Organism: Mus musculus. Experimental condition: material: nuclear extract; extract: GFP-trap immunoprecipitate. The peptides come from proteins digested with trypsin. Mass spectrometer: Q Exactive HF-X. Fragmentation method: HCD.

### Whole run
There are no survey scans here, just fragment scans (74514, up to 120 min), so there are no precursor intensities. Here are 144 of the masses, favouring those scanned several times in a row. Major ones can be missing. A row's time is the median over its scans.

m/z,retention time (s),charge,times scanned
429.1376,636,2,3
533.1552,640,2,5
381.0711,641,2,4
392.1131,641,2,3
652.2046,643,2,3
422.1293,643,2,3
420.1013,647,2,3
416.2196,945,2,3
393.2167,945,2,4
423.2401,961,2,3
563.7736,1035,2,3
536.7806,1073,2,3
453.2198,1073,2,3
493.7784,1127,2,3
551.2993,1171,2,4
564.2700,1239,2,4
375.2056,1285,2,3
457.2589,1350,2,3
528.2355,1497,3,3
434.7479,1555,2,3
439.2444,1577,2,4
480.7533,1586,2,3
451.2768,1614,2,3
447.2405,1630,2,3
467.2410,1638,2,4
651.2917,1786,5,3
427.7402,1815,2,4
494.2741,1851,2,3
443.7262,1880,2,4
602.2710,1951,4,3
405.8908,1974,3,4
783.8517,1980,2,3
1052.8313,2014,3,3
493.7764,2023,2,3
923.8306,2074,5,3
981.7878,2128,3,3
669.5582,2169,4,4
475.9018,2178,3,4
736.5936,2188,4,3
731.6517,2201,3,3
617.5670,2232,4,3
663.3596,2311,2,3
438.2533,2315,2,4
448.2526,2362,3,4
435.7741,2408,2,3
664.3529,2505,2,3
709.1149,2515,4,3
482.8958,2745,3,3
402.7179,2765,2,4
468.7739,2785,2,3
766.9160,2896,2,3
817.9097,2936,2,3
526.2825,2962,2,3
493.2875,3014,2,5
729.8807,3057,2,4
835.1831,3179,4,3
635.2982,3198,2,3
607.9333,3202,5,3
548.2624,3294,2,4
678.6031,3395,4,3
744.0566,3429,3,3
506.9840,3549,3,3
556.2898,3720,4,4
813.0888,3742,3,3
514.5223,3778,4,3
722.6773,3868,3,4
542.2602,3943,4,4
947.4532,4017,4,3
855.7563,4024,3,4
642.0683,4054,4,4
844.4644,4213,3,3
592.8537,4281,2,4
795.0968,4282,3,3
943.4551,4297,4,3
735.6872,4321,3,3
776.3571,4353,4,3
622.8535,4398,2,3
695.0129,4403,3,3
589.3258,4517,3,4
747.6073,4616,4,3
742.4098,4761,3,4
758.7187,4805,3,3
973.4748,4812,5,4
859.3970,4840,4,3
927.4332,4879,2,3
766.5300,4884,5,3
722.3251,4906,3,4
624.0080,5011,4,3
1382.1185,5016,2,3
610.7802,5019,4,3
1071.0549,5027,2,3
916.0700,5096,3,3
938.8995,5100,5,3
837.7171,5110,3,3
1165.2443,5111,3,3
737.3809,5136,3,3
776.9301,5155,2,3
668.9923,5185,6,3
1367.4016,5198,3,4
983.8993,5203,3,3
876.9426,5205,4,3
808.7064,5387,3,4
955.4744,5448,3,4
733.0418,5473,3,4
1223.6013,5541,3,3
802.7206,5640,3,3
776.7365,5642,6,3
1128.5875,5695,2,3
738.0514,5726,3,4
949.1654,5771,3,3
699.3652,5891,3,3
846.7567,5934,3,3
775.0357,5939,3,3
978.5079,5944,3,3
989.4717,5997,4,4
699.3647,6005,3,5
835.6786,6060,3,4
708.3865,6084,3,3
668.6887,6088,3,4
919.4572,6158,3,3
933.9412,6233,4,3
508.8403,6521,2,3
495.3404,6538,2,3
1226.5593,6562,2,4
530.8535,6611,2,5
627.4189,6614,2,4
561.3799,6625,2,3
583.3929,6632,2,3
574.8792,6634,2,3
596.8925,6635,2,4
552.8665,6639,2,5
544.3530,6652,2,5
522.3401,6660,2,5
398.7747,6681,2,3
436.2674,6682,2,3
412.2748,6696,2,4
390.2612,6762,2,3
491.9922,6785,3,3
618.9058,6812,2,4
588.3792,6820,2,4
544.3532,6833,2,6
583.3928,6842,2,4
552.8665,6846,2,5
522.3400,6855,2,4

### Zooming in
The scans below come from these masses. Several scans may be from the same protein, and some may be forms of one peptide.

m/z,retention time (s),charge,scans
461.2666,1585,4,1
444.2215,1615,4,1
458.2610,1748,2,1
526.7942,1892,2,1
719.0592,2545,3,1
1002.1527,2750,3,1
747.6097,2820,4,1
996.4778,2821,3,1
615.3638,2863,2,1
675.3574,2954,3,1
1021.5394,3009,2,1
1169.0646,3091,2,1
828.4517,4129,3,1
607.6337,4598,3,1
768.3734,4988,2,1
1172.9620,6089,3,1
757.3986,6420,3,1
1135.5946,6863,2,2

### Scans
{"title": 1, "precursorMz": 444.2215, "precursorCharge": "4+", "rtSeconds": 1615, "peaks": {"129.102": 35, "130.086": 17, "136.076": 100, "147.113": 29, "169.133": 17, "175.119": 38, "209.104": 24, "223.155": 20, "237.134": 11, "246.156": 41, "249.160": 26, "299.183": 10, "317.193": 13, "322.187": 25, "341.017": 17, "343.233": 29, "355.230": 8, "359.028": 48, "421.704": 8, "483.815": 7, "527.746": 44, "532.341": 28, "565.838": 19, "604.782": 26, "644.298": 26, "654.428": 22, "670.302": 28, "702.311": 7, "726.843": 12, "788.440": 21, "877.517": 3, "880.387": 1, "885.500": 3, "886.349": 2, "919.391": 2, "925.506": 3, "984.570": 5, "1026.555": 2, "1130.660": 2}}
What each peak is: [(175.119, "y1"), (246.156, "y2"), (317.193, "y3"), (421.704, "y7^2"), (527.746, "y9^2"), (604.782, "y11^2"), (670.302, "y12^2"), (726.843, "y13^2"), (322.187, "b3"), (299.183, "y3-H2O")]
Proposed sequence: IAHIMGPPDRCEHAAR, almost certain, 99%
Protein: Far upstream element-binding protein 2 (Khsrp, Q3U0V1)

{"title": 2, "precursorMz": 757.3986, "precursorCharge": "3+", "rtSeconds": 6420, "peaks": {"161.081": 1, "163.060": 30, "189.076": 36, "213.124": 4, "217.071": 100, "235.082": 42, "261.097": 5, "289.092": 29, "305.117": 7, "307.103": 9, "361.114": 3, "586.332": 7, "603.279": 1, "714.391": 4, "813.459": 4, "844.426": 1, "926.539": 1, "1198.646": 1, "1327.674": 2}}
What each peak is: [(586.332, "y5"), (813.459, "y7"), (926.539, "y8"), (714.391, "y13^2")]
Proposed sequence: SPWIETEIGYPAIINKEGPR, about even, 60% / another sequence or form, about even, 40%
Protein: Sulfotransferase (Sult2a2, Q3UEP5), if the peptide is right

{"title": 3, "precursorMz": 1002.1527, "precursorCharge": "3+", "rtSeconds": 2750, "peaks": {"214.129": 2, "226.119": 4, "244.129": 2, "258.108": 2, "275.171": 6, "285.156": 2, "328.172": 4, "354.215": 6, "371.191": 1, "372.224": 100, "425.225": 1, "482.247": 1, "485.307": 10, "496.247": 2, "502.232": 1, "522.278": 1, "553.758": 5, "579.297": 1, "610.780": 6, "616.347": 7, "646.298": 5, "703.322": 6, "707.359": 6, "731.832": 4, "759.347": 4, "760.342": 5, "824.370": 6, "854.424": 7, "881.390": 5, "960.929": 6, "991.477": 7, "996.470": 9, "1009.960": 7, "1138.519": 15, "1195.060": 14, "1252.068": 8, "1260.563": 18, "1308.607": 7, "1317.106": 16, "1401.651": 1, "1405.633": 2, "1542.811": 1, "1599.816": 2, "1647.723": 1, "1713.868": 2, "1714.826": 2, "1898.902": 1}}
What each peak is: [(275.171, "y3"), (372.224, "y4"), (485.307, "y5"), (616.347, "y6"), (1599.816, "y16"), (1713.868, "y17"), (214.129, "b2"), (328.172, "b4"), (425.225, "b5"), (522.278, "b6"), (579.297, "b7"), (707.359, "b8"), (854.424, "b9"), (991.477, "b10"), (496.247, "b10^2"), (553.758, "b11^2"), (610.780, "b12^2"), (646.298, "b13^2"), (1405.633, "b14"), (703.322, "b14^2"), (731.832, "b15^2"), (760.342, "b16^2"), (1647.723, "b17"), (824.370, "b17^2"), (881.390, "b18^2"), (1009.960, "b21^2"), (1138.519, "b23^2"), (1195.060, "b24^2"), (1260.563, "b25^2"), (1317.106, "b26^2"), (354.215, "y4-H2O"), (1252.068, "b25-NH3^2"), (1308.607, "b26-NH3^2"), (996.470, "parent-NH3^3"), (226.119, "int(PAG)"), (258.108, "int(QE)"), (371.191, "int(QEI)"), (502.232, "int(QEIM)")]
Proposed sequence: GRGGPPGQFHDNANGGQNGTVQEIMIPAGK, almost certain, 99%
Protein: Far upstream element-binding protein 2 (Khsrp, Q3U0V1)

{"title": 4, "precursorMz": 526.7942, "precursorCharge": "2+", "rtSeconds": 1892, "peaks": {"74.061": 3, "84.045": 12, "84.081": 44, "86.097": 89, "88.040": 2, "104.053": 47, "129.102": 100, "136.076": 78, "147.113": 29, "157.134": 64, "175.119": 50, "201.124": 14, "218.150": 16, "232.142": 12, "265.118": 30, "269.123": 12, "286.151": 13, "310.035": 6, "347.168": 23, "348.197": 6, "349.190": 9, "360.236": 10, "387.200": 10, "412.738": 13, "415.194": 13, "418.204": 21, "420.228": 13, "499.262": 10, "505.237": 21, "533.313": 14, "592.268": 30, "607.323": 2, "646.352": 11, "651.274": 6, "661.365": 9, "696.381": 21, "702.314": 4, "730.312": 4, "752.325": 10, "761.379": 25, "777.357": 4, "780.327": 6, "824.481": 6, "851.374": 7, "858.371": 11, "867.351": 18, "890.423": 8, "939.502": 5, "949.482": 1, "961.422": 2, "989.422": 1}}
What each peak is: [(147.113, "y1"), (218.150, "y2"), (349.190, "y3"), (420.228, "y4"), (533.313, "y5"), (696.381, "y6"), (824.481, "y7"), (412.738, "y7^2"), (939.502, "y8"), (129.102, "y1-H2O"), (201.124, "a2"), (84.081, "imm. K-NH3"), (86.097, "imm. L/I"), (88.040, "imm. D"), (104.053, "imm. M"), (136.076, "imm. Y")]
Proposed sequence: LDKYIAMAK, almost certain, 99%
Protein: REST corepressor 2 (Rcor2, Q8C796)

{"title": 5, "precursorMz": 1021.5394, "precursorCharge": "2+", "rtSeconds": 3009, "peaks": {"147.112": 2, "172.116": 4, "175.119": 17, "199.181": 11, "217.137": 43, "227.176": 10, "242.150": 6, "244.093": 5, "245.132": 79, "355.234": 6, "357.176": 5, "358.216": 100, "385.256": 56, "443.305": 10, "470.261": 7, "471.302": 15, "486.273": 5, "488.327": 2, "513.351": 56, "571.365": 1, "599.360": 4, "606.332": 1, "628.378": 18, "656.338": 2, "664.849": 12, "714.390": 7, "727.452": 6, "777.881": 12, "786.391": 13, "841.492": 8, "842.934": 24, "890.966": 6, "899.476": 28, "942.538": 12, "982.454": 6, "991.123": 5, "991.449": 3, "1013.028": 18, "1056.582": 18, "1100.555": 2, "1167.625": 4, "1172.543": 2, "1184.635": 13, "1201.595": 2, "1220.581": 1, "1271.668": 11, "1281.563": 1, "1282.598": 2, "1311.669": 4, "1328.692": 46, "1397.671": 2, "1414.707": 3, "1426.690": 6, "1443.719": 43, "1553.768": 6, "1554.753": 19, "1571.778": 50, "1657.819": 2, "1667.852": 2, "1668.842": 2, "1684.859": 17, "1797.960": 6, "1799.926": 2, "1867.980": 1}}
What each peak is: [(175.119, "y1"), (385.256, "y3"), (513.351, "y4"), (628.378, "y5"), (727.452, "y6"), (841.492, "y7"), (942.538, "y8"), (1056.582, "y9"), (1184.635, "y10"), (1271.668, "y11"), (1328.692, "y12"), (664.849, "y12^2"), (1443.719, "y13"), (1571.778, "y14"), (786.391, "y14^2"), (1684.859, "y15"), (842.934, "y15^2"), (1797.960, "y16"), (899.476, "y16^2"), (245.132, "b2"), (358.216, "b3"), (471.302, "b4"), (599.360, "b5"), (714.390, "b6"), (1201.595, "b11"), (1414.707, "b13"), (1657.819, "b15"), (1867.980, "b17"), (1167.625, "y10-NH3"), (1311.669, "y12-NH3"), (656.338, "y12-NH3^2"), (1426.690, "y13-NH3"), (1553.768, "y14-H2O"), (1554.753, "y14-NH3"), (777.881, "y14-NH3^2"), (1667.852, "y15-NH3"), (890.966, "y16-NH3^2"), (1397.671, "b13-NH3"), (217.137, "a2"), (443.305, "a4"), (571.365, "a5"), (1013.028, "parent-NH3^2"), (199.181, "int(IL-CO)"), (227.176, "int(IL)"), (242.150, "int(IQ)"), (244.093, "int(QD)"), (355.234, "int(LIQ)"), (357.176, "int(IQD)"), (470.261, "int(LIQD)"), (1668.842, "y15-NH3 iso1")]
Proposed sequence: MILIQDGSQNTNVDKPLR, almost certain, 99%
Protein: Far upstream element-binding protein 2 (Khsrp, Q3U0V1)

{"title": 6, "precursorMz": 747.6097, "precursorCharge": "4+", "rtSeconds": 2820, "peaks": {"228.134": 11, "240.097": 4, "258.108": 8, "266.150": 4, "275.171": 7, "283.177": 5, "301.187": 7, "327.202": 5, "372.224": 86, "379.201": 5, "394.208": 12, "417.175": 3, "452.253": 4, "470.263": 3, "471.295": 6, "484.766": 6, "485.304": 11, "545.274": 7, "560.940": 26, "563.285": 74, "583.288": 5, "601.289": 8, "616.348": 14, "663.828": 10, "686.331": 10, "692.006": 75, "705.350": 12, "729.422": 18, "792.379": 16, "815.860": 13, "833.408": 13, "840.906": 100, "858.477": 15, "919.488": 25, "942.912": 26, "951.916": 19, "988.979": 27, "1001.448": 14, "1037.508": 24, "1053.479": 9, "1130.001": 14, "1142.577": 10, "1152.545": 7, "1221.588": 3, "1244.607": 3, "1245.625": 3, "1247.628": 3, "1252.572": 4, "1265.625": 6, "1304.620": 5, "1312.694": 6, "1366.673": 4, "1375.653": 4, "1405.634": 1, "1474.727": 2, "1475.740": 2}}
What each peak is: [(275.171, "y3"), (372.224, "y4"), (485.304, "y5"), (616.348, "y6"), (858.477, "y8"), (1405.634, "b14"), (815.860, "b17^2"), (951.916, "b20^2"), (1001.448, "b21^2"), (1130.001, "b23^2"), (484.766, "y9-H2O^2"), (942.912, "b20-H2O^2"), (470.263, "int(VQEI)")]
Proposed sequence: GRGGPPGQFHDNANGGQ(-nh3)NGTVQEIMIPAGK, less likely, 20% / GRGGPPGQFHDN(-nh3)ANGGQNGTVQEIMIPAGK, less likely, 5% / GRGGPPGQFHDNAN(-nh3)GGQNGTVQEIMIPAGK, less likely, 5% / another sequence or form, more likely than not, 70%
These differ only in where the modification sits.
Protein: Far upstream element-binding protein 2 (Khsrp, Q3U0V1), if the peptide is right

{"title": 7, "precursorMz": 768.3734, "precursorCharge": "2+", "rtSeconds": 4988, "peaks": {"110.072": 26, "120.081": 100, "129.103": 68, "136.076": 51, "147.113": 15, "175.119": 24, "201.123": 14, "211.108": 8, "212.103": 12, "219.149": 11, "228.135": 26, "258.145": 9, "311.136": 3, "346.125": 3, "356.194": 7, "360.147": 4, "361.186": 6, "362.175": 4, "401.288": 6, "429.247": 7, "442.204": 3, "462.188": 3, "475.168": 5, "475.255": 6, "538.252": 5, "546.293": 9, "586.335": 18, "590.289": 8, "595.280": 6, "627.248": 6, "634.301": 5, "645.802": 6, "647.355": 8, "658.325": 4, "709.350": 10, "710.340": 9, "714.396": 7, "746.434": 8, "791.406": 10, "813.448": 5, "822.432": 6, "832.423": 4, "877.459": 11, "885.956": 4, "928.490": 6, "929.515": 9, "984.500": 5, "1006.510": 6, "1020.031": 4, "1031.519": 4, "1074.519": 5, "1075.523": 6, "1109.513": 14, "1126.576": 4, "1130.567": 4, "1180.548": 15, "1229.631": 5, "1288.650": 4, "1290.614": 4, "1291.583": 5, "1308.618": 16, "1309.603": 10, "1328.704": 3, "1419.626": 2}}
What each peak is: [(175.119, "y1"), (401.288, "y3"), (647.355, "y5"), (877.459, "y7"), (1006.510, "y8"), (1109.513, "y9"), (1180.548, "y10"), (1308.618, "y11"), (228.135, "b2"), (356.194, "b3"), (1290.614, "y11-H2O"), (1291.583, "y11-NH3"), (645.802, "y11-H2O^2"), (211.108, "b2-NH3")]
Proposed sequence: VQQACEMVMDILR, almost certain, 99%
Protein: Far upstream element-binding protein 2 (Khsrp, Q3U0V1)

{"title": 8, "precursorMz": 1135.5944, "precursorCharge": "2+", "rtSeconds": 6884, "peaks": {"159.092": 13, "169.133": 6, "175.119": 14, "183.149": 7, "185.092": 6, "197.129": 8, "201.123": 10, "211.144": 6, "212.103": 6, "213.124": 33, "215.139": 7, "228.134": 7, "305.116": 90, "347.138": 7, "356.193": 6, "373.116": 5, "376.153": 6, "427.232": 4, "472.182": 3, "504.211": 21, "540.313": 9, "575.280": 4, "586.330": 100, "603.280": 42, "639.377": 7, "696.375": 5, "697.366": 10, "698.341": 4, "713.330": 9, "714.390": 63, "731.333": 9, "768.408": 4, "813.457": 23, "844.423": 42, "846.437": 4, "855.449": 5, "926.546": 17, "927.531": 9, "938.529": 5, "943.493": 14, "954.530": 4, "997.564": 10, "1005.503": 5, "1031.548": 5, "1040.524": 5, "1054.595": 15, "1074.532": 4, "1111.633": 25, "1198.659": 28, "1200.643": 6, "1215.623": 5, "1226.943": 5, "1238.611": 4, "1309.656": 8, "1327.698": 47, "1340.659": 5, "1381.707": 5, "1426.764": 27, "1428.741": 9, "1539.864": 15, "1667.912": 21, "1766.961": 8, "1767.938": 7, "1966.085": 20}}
What each peak is: [(175.119, "y1"), (586.330, "y5"), (813.457, "y7"), (926.546, "y8"), (185.092, "b2"), (159.092, "imm. W")]
Proposed sequence: SPWIETEIGYPAIINKEGPR, highly likely, 90%
Protein: Sulfotransferase (Sult2a2, Q3UEP5)

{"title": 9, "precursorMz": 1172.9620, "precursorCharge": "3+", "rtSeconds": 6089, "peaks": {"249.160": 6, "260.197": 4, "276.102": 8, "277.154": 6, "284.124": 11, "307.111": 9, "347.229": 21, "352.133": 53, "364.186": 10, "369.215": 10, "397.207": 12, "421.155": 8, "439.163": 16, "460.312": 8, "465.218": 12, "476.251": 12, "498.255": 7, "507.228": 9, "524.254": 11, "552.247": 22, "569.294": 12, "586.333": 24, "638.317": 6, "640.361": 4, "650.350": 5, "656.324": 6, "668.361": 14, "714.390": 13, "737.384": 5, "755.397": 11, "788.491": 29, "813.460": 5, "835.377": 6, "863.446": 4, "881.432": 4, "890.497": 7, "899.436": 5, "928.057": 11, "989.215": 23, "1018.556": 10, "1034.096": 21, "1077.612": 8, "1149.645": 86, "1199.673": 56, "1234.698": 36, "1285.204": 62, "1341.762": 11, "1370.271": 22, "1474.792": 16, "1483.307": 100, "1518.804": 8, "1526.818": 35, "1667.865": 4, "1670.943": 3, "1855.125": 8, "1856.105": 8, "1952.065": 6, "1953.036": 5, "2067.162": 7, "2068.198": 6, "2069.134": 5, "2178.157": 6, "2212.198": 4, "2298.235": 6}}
What each peak is: [(260.197, "y2"), (347.229, "y3"), (460.312, "y4"), (788.491, "y7"), (1855.125, "y17"), (928.057, "y17^2"), (2067.162, "y19"), (1034.096, "y19^2"), (1077.612, "y20^2"), (2298.235, "y22"), (1149.645, "y22^2"), (1234.698, "y24^2"), (1285.204, "y25^2"), (1341.762, "y26^2"), (1370.271, "y27^2"), (1483.307, "y29^2"), (1526.818, "y30^2"), (352.133, "b3"), (465.218, "b4"), (552.247, "b5"), (835.377, "b8"), (1474.792, "y29-NH3^2"), (524.254, "a5"), (249.160, "int(YL-CO)"), (277.154, "int(YL)"), (284.124, "int(PEG)"), (364.186, "int(YLS)"), (397.207, "int(PEGL)"), (498.255, "int(PEGLT)"), (569.294, "int(PEGLTA)")]
Proposed sequence: GMYLSPEGLTAVSGSPDLANLTLRGLDSQLISLK, highly likely, 90%
Protein: REST corepressor 2 (Rcor2, Q8C796)

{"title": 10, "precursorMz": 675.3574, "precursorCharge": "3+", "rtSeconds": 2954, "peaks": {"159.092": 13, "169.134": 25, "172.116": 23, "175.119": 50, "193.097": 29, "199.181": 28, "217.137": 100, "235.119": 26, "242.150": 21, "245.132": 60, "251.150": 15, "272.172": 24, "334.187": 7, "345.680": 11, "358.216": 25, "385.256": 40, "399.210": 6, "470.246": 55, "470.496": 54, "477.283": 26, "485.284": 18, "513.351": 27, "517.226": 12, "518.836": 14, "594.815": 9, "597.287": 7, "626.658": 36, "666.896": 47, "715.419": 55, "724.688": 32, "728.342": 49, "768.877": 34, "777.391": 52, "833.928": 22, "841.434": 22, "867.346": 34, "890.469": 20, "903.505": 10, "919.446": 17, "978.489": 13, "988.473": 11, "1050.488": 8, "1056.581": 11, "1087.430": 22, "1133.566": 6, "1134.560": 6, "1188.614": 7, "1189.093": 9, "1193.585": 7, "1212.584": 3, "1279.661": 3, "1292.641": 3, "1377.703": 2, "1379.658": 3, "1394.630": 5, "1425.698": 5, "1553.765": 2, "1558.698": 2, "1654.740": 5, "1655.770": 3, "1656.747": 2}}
What each peak is: [(175.119, "y1"), (385.256, "y3"), (513.351, "y4"), (1056.581, "y9"), (1425.698, "y13"), (1553.765, "y14"), (777.391, "y14^2"), (833.928, "y15^2"), (890.469, "y16^2"), (245.132, "b2"), (358.216, "b3"), (768.877, "y14-NH3^2"), (1379.658, "b13-NH3"), (217.137, "a2")]
Proposed sequence: MILIQD(-h2o)GSQNTNVDKPLR, less likely, 20% / MILIQDGS(-h2o)QNTNVDKPLR, less likely, 20% / another sequence or form, about even, 60%
These differ only in where the modification sits.
Protein: Far upstream element-binding protein 2 (Khsrp, Q3U0V1), if the peptide is right

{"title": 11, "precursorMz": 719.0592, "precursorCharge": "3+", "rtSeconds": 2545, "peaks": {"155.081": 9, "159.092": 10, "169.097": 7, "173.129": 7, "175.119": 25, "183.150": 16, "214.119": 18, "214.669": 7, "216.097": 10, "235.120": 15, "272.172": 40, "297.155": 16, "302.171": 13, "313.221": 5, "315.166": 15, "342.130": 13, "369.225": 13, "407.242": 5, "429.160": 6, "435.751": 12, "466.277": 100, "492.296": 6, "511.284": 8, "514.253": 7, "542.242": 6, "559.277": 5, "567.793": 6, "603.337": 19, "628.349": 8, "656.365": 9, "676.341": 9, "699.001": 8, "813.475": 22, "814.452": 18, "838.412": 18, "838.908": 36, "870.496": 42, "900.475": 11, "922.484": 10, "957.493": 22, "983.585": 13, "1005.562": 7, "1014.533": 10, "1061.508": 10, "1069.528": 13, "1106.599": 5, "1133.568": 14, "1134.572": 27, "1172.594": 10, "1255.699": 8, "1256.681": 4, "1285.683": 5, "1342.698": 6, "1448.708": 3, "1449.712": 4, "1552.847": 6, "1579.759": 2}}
What each peak is: [(175.119, "y1"), (272.172, "y2"), (369.225, "y3"), (466.277, "y4"), (603.337, "y5"), (302.171, "y5^2"), (813.475, "y7"), (407.242, "y7^2"), (870.496, "y8"), (435.751, "y8^2"), (983.585, "y9"), (492.296, "y9^2"), (1255.699, "y12"), (628.349, "y12^2"), (313.221, "b3"), (900.475, "b9"), (957.493, "b10"), (1172.594, "b12"), (1285.683, "b13"), (1342.698, "b14"), (1552.847, "b16"), (511.284, "b5-NH3"), (514.253, "b11-NH3^2"), (155.081, "int(GP)"), (216.097, "int(SQ)"), (235.120, "int(HP)")]
Proposed sequence: KLASQGDSIGSQLGPIHPPPR, almost certain, 99%
Protein: Far upstream element-binding protein 2 (Khsrp, Q3U0V1)

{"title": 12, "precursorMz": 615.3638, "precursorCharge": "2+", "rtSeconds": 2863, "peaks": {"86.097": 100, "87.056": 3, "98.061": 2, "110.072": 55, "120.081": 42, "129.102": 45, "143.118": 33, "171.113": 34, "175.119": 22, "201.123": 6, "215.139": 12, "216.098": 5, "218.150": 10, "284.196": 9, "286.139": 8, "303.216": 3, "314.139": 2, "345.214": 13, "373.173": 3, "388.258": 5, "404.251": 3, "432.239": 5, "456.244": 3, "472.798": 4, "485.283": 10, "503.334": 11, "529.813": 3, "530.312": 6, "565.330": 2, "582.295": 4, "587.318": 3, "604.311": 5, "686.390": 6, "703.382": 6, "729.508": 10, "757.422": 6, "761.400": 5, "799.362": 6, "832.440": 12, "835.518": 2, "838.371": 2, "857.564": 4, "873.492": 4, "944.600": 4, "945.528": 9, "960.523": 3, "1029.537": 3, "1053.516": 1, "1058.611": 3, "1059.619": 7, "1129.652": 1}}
What each peak is: [(175.119, "y1"), (303.216, "y2"), (503.334, "y4"), (729.508, "y6"), (857.564, "y7"), (944.600, "y8"), (472.798, "y8^2"), (1059.619, "y9"), (530.312, "y9^2"), (171.113, "b2"), (286.139, "b3"), (373.173, "b4"), (143.118, "a2"), (216.098, "int(SQ)"), (86.097, "imm. L/I")]
Proposed sequence: GLDSQLISLKR, almost certain, 99%
Protein: REST corepressor 2 (Rcor2, Q8C796)
Probable second peptide in the scan: SLRETVAQSGLVMQPTK, charge 3, m/z 615.67; its peaks: b2 201.123, y3 345.214, b5 587.318, y5 604.311, b6 686.390, y6 703.382, b7 757.422, y8 873.492, y9 960.523, b10 1029.537

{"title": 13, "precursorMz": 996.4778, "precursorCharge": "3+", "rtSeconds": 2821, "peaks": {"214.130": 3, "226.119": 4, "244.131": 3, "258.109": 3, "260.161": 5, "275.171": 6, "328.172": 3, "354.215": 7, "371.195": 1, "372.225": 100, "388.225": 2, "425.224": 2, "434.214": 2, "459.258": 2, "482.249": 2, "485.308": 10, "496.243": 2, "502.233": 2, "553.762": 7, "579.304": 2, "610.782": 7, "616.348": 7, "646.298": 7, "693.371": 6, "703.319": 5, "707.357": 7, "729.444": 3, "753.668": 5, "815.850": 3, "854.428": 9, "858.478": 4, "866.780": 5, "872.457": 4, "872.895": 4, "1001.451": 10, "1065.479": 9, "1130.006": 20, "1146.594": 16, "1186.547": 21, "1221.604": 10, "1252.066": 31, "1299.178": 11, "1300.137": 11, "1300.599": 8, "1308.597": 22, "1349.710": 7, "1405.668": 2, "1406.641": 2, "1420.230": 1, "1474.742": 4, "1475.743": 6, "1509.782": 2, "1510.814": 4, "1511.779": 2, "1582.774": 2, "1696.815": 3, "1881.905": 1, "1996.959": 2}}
What each peak is: [(275.171, "y3"), (372.225, "y4"), (485.308, "y5"), (616.348, "y6"), (729.444, "y7"), (858.478, "y8"), (1582.774, "y16"), (1696.815, "y17"), (1881.905, "y19"), (1996.959, "y20"), (214.130, "b2"), (328.172, "b4"), (425.224, "b5"), (579.304, "b7"), (707.357, "b8"), (854.428, "b9"), (496.243, "b10^2"), (553.762, "b11^2"), (610.782, "b12^2"), (646.298, "b13^2"), (703.319, "b14^2"), (815.850, "b17^2"), (872.895, "b18^2"), (1001.451, "b21^2"), (1065.479, "b22^2"), (1130.006, "b23^2"), (1186.547, "b24^2"), (1252.066, "b25^2"), (1308.597, "b26^2"), (354.215, "y4-H2O"), (226.119, "int(PAG)"), (258.109, "int(QE)"), (371.195, "int(QEI)"), (502.233, "int(QEIM)")]
Proposed sequence: GRGGPPGQFHDNANGGQ(-nh3)NGTVQEIMIPAGK, about even, 50% / GRGGPPGQFHDNANGGQN(-nh3)GTVQEIMIPAGK, less likely, 20% / another sequence or form, less likely, 30%
These differ only in where the modification sits.
Protein: Far upstream element-binding protein 2 (Khsrp, Q3U0V1), if the peptide is right

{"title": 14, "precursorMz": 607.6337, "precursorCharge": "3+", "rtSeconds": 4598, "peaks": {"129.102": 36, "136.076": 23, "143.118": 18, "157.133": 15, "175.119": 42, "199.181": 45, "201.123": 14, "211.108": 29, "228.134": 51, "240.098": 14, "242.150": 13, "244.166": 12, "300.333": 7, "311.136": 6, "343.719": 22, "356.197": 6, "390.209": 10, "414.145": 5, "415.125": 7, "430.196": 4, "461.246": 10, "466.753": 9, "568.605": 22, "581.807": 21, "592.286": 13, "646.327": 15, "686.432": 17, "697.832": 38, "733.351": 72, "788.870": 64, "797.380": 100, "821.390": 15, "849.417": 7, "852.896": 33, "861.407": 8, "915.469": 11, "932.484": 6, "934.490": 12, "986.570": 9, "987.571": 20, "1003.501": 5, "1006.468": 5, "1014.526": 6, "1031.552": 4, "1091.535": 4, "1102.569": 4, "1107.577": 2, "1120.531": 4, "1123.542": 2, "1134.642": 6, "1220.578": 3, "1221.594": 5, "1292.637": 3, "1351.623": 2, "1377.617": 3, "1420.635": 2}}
Relative to scan 7, the neutral mass is about 285.15 Da heavier. Shared peaks include that scan's b2, b3 and y1. Moved by the same mass: scan 7's y3 to 686.432 (y5 here).
What each peak is: [(175.119, "y1"), (686.432, "y5"), (343.719, "y5^2"), (466.753, "y7^2"), (581.807, "y9^2"), (646.327, "y10^2"), (697.832, "y11^2"), (733.351, "y12^2"), (797.380, "y13^2"), (861.407, "y14^2"), (228.134, "b2"), (356.197, "b3"), (915.469, "y7-NH3"), (788.870, "y13-NH3^2"), (852.896, "y14-NH3^2"), (211.108, "b2-NH3")]
Proposed sequence: VQQACEMVMDILRER, almost certain, 99%
Protein: Far upstream element-binding protein 2 (Khsrp, Q3U0V1)

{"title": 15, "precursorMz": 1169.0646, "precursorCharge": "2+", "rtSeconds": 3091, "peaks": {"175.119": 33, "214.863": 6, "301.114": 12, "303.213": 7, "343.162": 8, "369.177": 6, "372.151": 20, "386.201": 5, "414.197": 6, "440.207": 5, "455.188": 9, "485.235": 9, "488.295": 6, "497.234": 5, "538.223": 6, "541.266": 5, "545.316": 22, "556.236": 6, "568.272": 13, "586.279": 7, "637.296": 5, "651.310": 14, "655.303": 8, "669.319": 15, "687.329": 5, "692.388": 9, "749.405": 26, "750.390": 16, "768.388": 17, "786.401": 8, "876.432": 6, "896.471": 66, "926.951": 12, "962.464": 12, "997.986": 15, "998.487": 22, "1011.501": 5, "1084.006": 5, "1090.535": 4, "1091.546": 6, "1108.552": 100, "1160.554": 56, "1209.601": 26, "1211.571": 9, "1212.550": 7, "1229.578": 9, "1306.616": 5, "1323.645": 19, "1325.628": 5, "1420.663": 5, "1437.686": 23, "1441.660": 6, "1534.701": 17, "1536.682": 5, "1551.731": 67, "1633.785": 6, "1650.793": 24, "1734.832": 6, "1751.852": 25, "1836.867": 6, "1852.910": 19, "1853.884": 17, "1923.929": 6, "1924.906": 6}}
What each peak is: [(175.119, "y1"), (303.213, "y2"), (488.295, "y4"), (545.316, "y5"), (692.388, "y6"), (749.405, "y7"), (896.471, "y8"), (1011.501, "y9"), (1108.552, "y10"), (1209.601, "y11"), (1323.645, "y12"), (1437.686, "y13"), (1551.731, "y14"), (1650.793, "y15"), (1751.852, "y16"), (876.432, "y16^2"), (1852.910, "y17"), (926.951, "y17^2"), (1923.929, "y18"), (962.464, "y18^2"), (997.986, "y19^2"), (1084.006, "y21^2"), (343.162, "b4"), (414.197, "b5"), (485.235, "b6"), (586.279, "b7"), (687.329, "b8"), (786.401, "b9"), (1229.578, "b13"), (1441.660, "b15"), (1090.535, "y10-H2O"), (1306.616, "y12-NH3"), (1420.663, "y13-NH3"), (1534.701, "y14-NH3"), (1633.785, "y15-NH3"), (1734.832, "y16-NH3"), (568.272, "b7-H2O"), (669.319, "b8-H2O"), (768.388, "b9-H2O"), (1211.571, "b13-H2O"), (1212.550, "b13-NH3"), (386.201, "a5"), (1160.554, "parent-NH3^2"), (301.114, "int(GGDA)"), (998.487, "y19^2 iso1"), (1091.546, "y10-H2O iso1")]
Proposed sequence: IGGDAATTVNNNTPDFGFGGQKR, almost certain, 99%
Protein: Far upstream element-binding protein 2 (Khsrp, Q3U0V1)

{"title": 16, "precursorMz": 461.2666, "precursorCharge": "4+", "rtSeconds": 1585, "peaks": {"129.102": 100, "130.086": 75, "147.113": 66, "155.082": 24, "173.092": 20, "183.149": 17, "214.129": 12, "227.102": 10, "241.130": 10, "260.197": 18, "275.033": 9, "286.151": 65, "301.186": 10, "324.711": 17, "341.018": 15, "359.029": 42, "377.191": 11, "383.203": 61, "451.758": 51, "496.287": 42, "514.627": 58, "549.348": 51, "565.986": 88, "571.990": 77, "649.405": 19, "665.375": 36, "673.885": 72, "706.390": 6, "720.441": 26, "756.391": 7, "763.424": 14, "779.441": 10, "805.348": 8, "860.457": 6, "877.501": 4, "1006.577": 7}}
What each peak is: [(147.113, "y1"), (301.186, "y3"), (1006.577, "y10"), (673.885, "y13^2"), (286.151, "b2"), (383.203, "b3"), (496.287, "b4"), (514.627, "b14^3"), (565.986, "b16^3"), (129.102, "y1-H2O"), (130.086, "y1-NH3"), (665.375, "y7-NH3"), (155.082, "int(PG)"), (227.102, "int(EP)")]
Proposed sequence: REPLPSRPLNARPGPGK, highly likely, 90%
Protein: REST corepressor 2 (Rcor2, Q8C796)

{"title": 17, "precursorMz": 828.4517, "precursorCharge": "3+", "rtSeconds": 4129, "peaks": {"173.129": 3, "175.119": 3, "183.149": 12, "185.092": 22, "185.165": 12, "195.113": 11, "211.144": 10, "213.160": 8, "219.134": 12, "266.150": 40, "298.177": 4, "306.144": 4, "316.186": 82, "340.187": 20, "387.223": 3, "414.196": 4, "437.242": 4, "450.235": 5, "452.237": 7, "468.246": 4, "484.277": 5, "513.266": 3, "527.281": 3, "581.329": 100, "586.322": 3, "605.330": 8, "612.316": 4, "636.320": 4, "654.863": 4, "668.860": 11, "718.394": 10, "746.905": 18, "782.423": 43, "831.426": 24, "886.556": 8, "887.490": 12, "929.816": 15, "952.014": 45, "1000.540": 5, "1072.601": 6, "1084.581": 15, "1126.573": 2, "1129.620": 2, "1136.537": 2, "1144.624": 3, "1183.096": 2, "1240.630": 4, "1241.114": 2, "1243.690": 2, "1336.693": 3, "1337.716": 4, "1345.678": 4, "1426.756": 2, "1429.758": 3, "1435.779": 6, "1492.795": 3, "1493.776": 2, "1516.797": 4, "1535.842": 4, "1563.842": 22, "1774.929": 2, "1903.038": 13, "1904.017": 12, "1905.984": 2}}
What each peak is: [(219.134, "y2"), (316.186, "y3"), (387.223, "y4"), (484.277, "y5"), (581.329, "y6"), (452.237, "b4"), (831.426, "b8"), (513.266, "b10^2"), (612.316, "b12^2"), (668.860, "b13^2"), (1435.779, "b14"), (718.394, "b14^2"), (1492.795, "b15"), (746.905, "b15^2"), (1563.842, "b16"), (782.423, "b16^2"), (887.490, "b18^2"), (952.014, "b19^2"), (1000.540, "b20^2"), (1084.581, "b22^2"), (298.177, "y3-H2O"), (1129.620, "y12-H2O"), (1535.842, "a16"), (183.149, "int(PL-CO)"), (185.092, "int(PS)"), (185.165, "int(LV-CO)"), (195.113, "int(PP)"), (211.144, "int(PL)"), (213.160, "int(LV)"), (266.150, "int(PPA)"), (340.187, "int(PLE)"), (437.242, "int(PLEP)"), (450.235, "int(PPAPS)"), (605.330, "int(PLEPPA)")]
Proposed sequence: HSARPGPQPPPTLVGAPLEPPAPSL, almost certain, 99%
Protein: REST corepressor 2 (Rcor2, Q8C796)

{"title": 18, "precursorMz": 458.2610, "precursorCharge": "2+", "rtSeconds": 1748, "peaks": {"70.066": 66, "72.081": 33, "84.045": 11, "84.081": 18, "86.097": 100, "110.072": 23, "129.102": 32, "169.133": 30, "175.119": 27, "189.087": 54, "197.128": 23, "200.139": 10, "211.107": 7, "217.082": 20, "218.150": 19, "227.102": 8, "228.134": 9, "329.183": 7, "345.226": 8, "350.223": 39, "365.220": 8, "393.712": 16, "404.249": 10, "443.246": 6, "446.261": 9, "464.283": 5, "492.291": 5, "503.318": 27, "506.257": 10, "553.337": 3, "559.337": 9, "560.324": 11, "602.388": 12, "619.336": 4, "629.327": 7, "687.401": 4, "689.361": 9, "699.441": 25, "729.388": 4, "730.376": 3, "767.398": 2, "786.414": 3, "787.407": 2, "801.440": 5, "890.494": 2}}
What each peak is: no ion series assigned
Proposed sequence: unassigned

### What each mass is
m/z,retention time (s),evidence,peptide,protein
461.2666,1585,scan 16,REPLPSRPLNARPGPGK,Rcor2
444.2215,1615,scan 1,IAHIMGPPDRCEHAAR,Khsrp
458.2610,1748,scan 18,not assigned,-
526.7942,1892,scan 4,LDKYIAMAK,Rcor2
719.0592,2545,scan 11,KLASQGDSIGSQLGPIHPPPR,Khsrp
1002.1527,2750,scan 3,GRGGPPGQFHDNANGGQNGTVQEIMIPAGK,Khsrp
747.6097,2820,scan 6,GRGGPPGQFHDNANGGQ(-nh3)NGTVQEIMIPAGK (only a guess),"Khsrp, if the peptide is right"
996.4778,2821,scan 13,GRGGPPGQFHDNANGGQ(-nh3)NGTVQEIMIPAGK (only a guess),"Khsrp, if the peptide is right"
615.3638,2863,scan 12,GLDSQLISLKR,Rcor2
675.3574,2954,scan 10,MILIQD(-h2o)GSQNTNVDKPLR (only a guess),"Khsrp, if the peptide is right"
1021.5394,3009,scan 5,MILIQDGSQNTNVDKPLR,Khsrp
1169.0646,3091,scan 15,IGGDAATTVNNNTPDFGFGGQKR,Khsrp
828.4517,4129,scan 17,HSARPGPQPPPTLVGAPLEPPAPSL,Rcor2
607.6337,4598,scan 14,VQQACEMVMDILRER,Khsrp
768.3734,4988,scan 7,VQQACEMVMDILR,Khsrp
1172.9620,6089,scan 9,GMYLSPEGLTAVSGSPDLANLTLRGLDSQLISLK,Rcor2
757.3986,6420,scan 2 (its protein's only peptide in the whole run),SPWIETEIGYPAIINKEGPR (uncertain),"Sult2a2, if the peptide is right (rests on one peptide)"
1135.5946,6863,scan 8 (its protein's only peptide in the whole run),SPWIETEIGYPAIINKEGPR,Sult2a2 (rests on one peptide)

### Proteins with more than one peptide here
- Scans 1, 3, 5, 7, 11, 14 and 15: 7 peptides of Far upstream element-binding protein 2 (Khsrp, Q3U0V1). These scans cover residues 89-111, 123-143, 216-245, 268-285, 293-307 and 370-385 of its 748 residues. Scans 6, 10 and 13 may belong here too.
- Scans 4, 9, 12, 16 and 17: 5 peptides of REST corepressor 2 (Rcor2, Q8C796). These scans cover residues 89-97, 224-240, 262-296 and 499-523 of its 523 residues.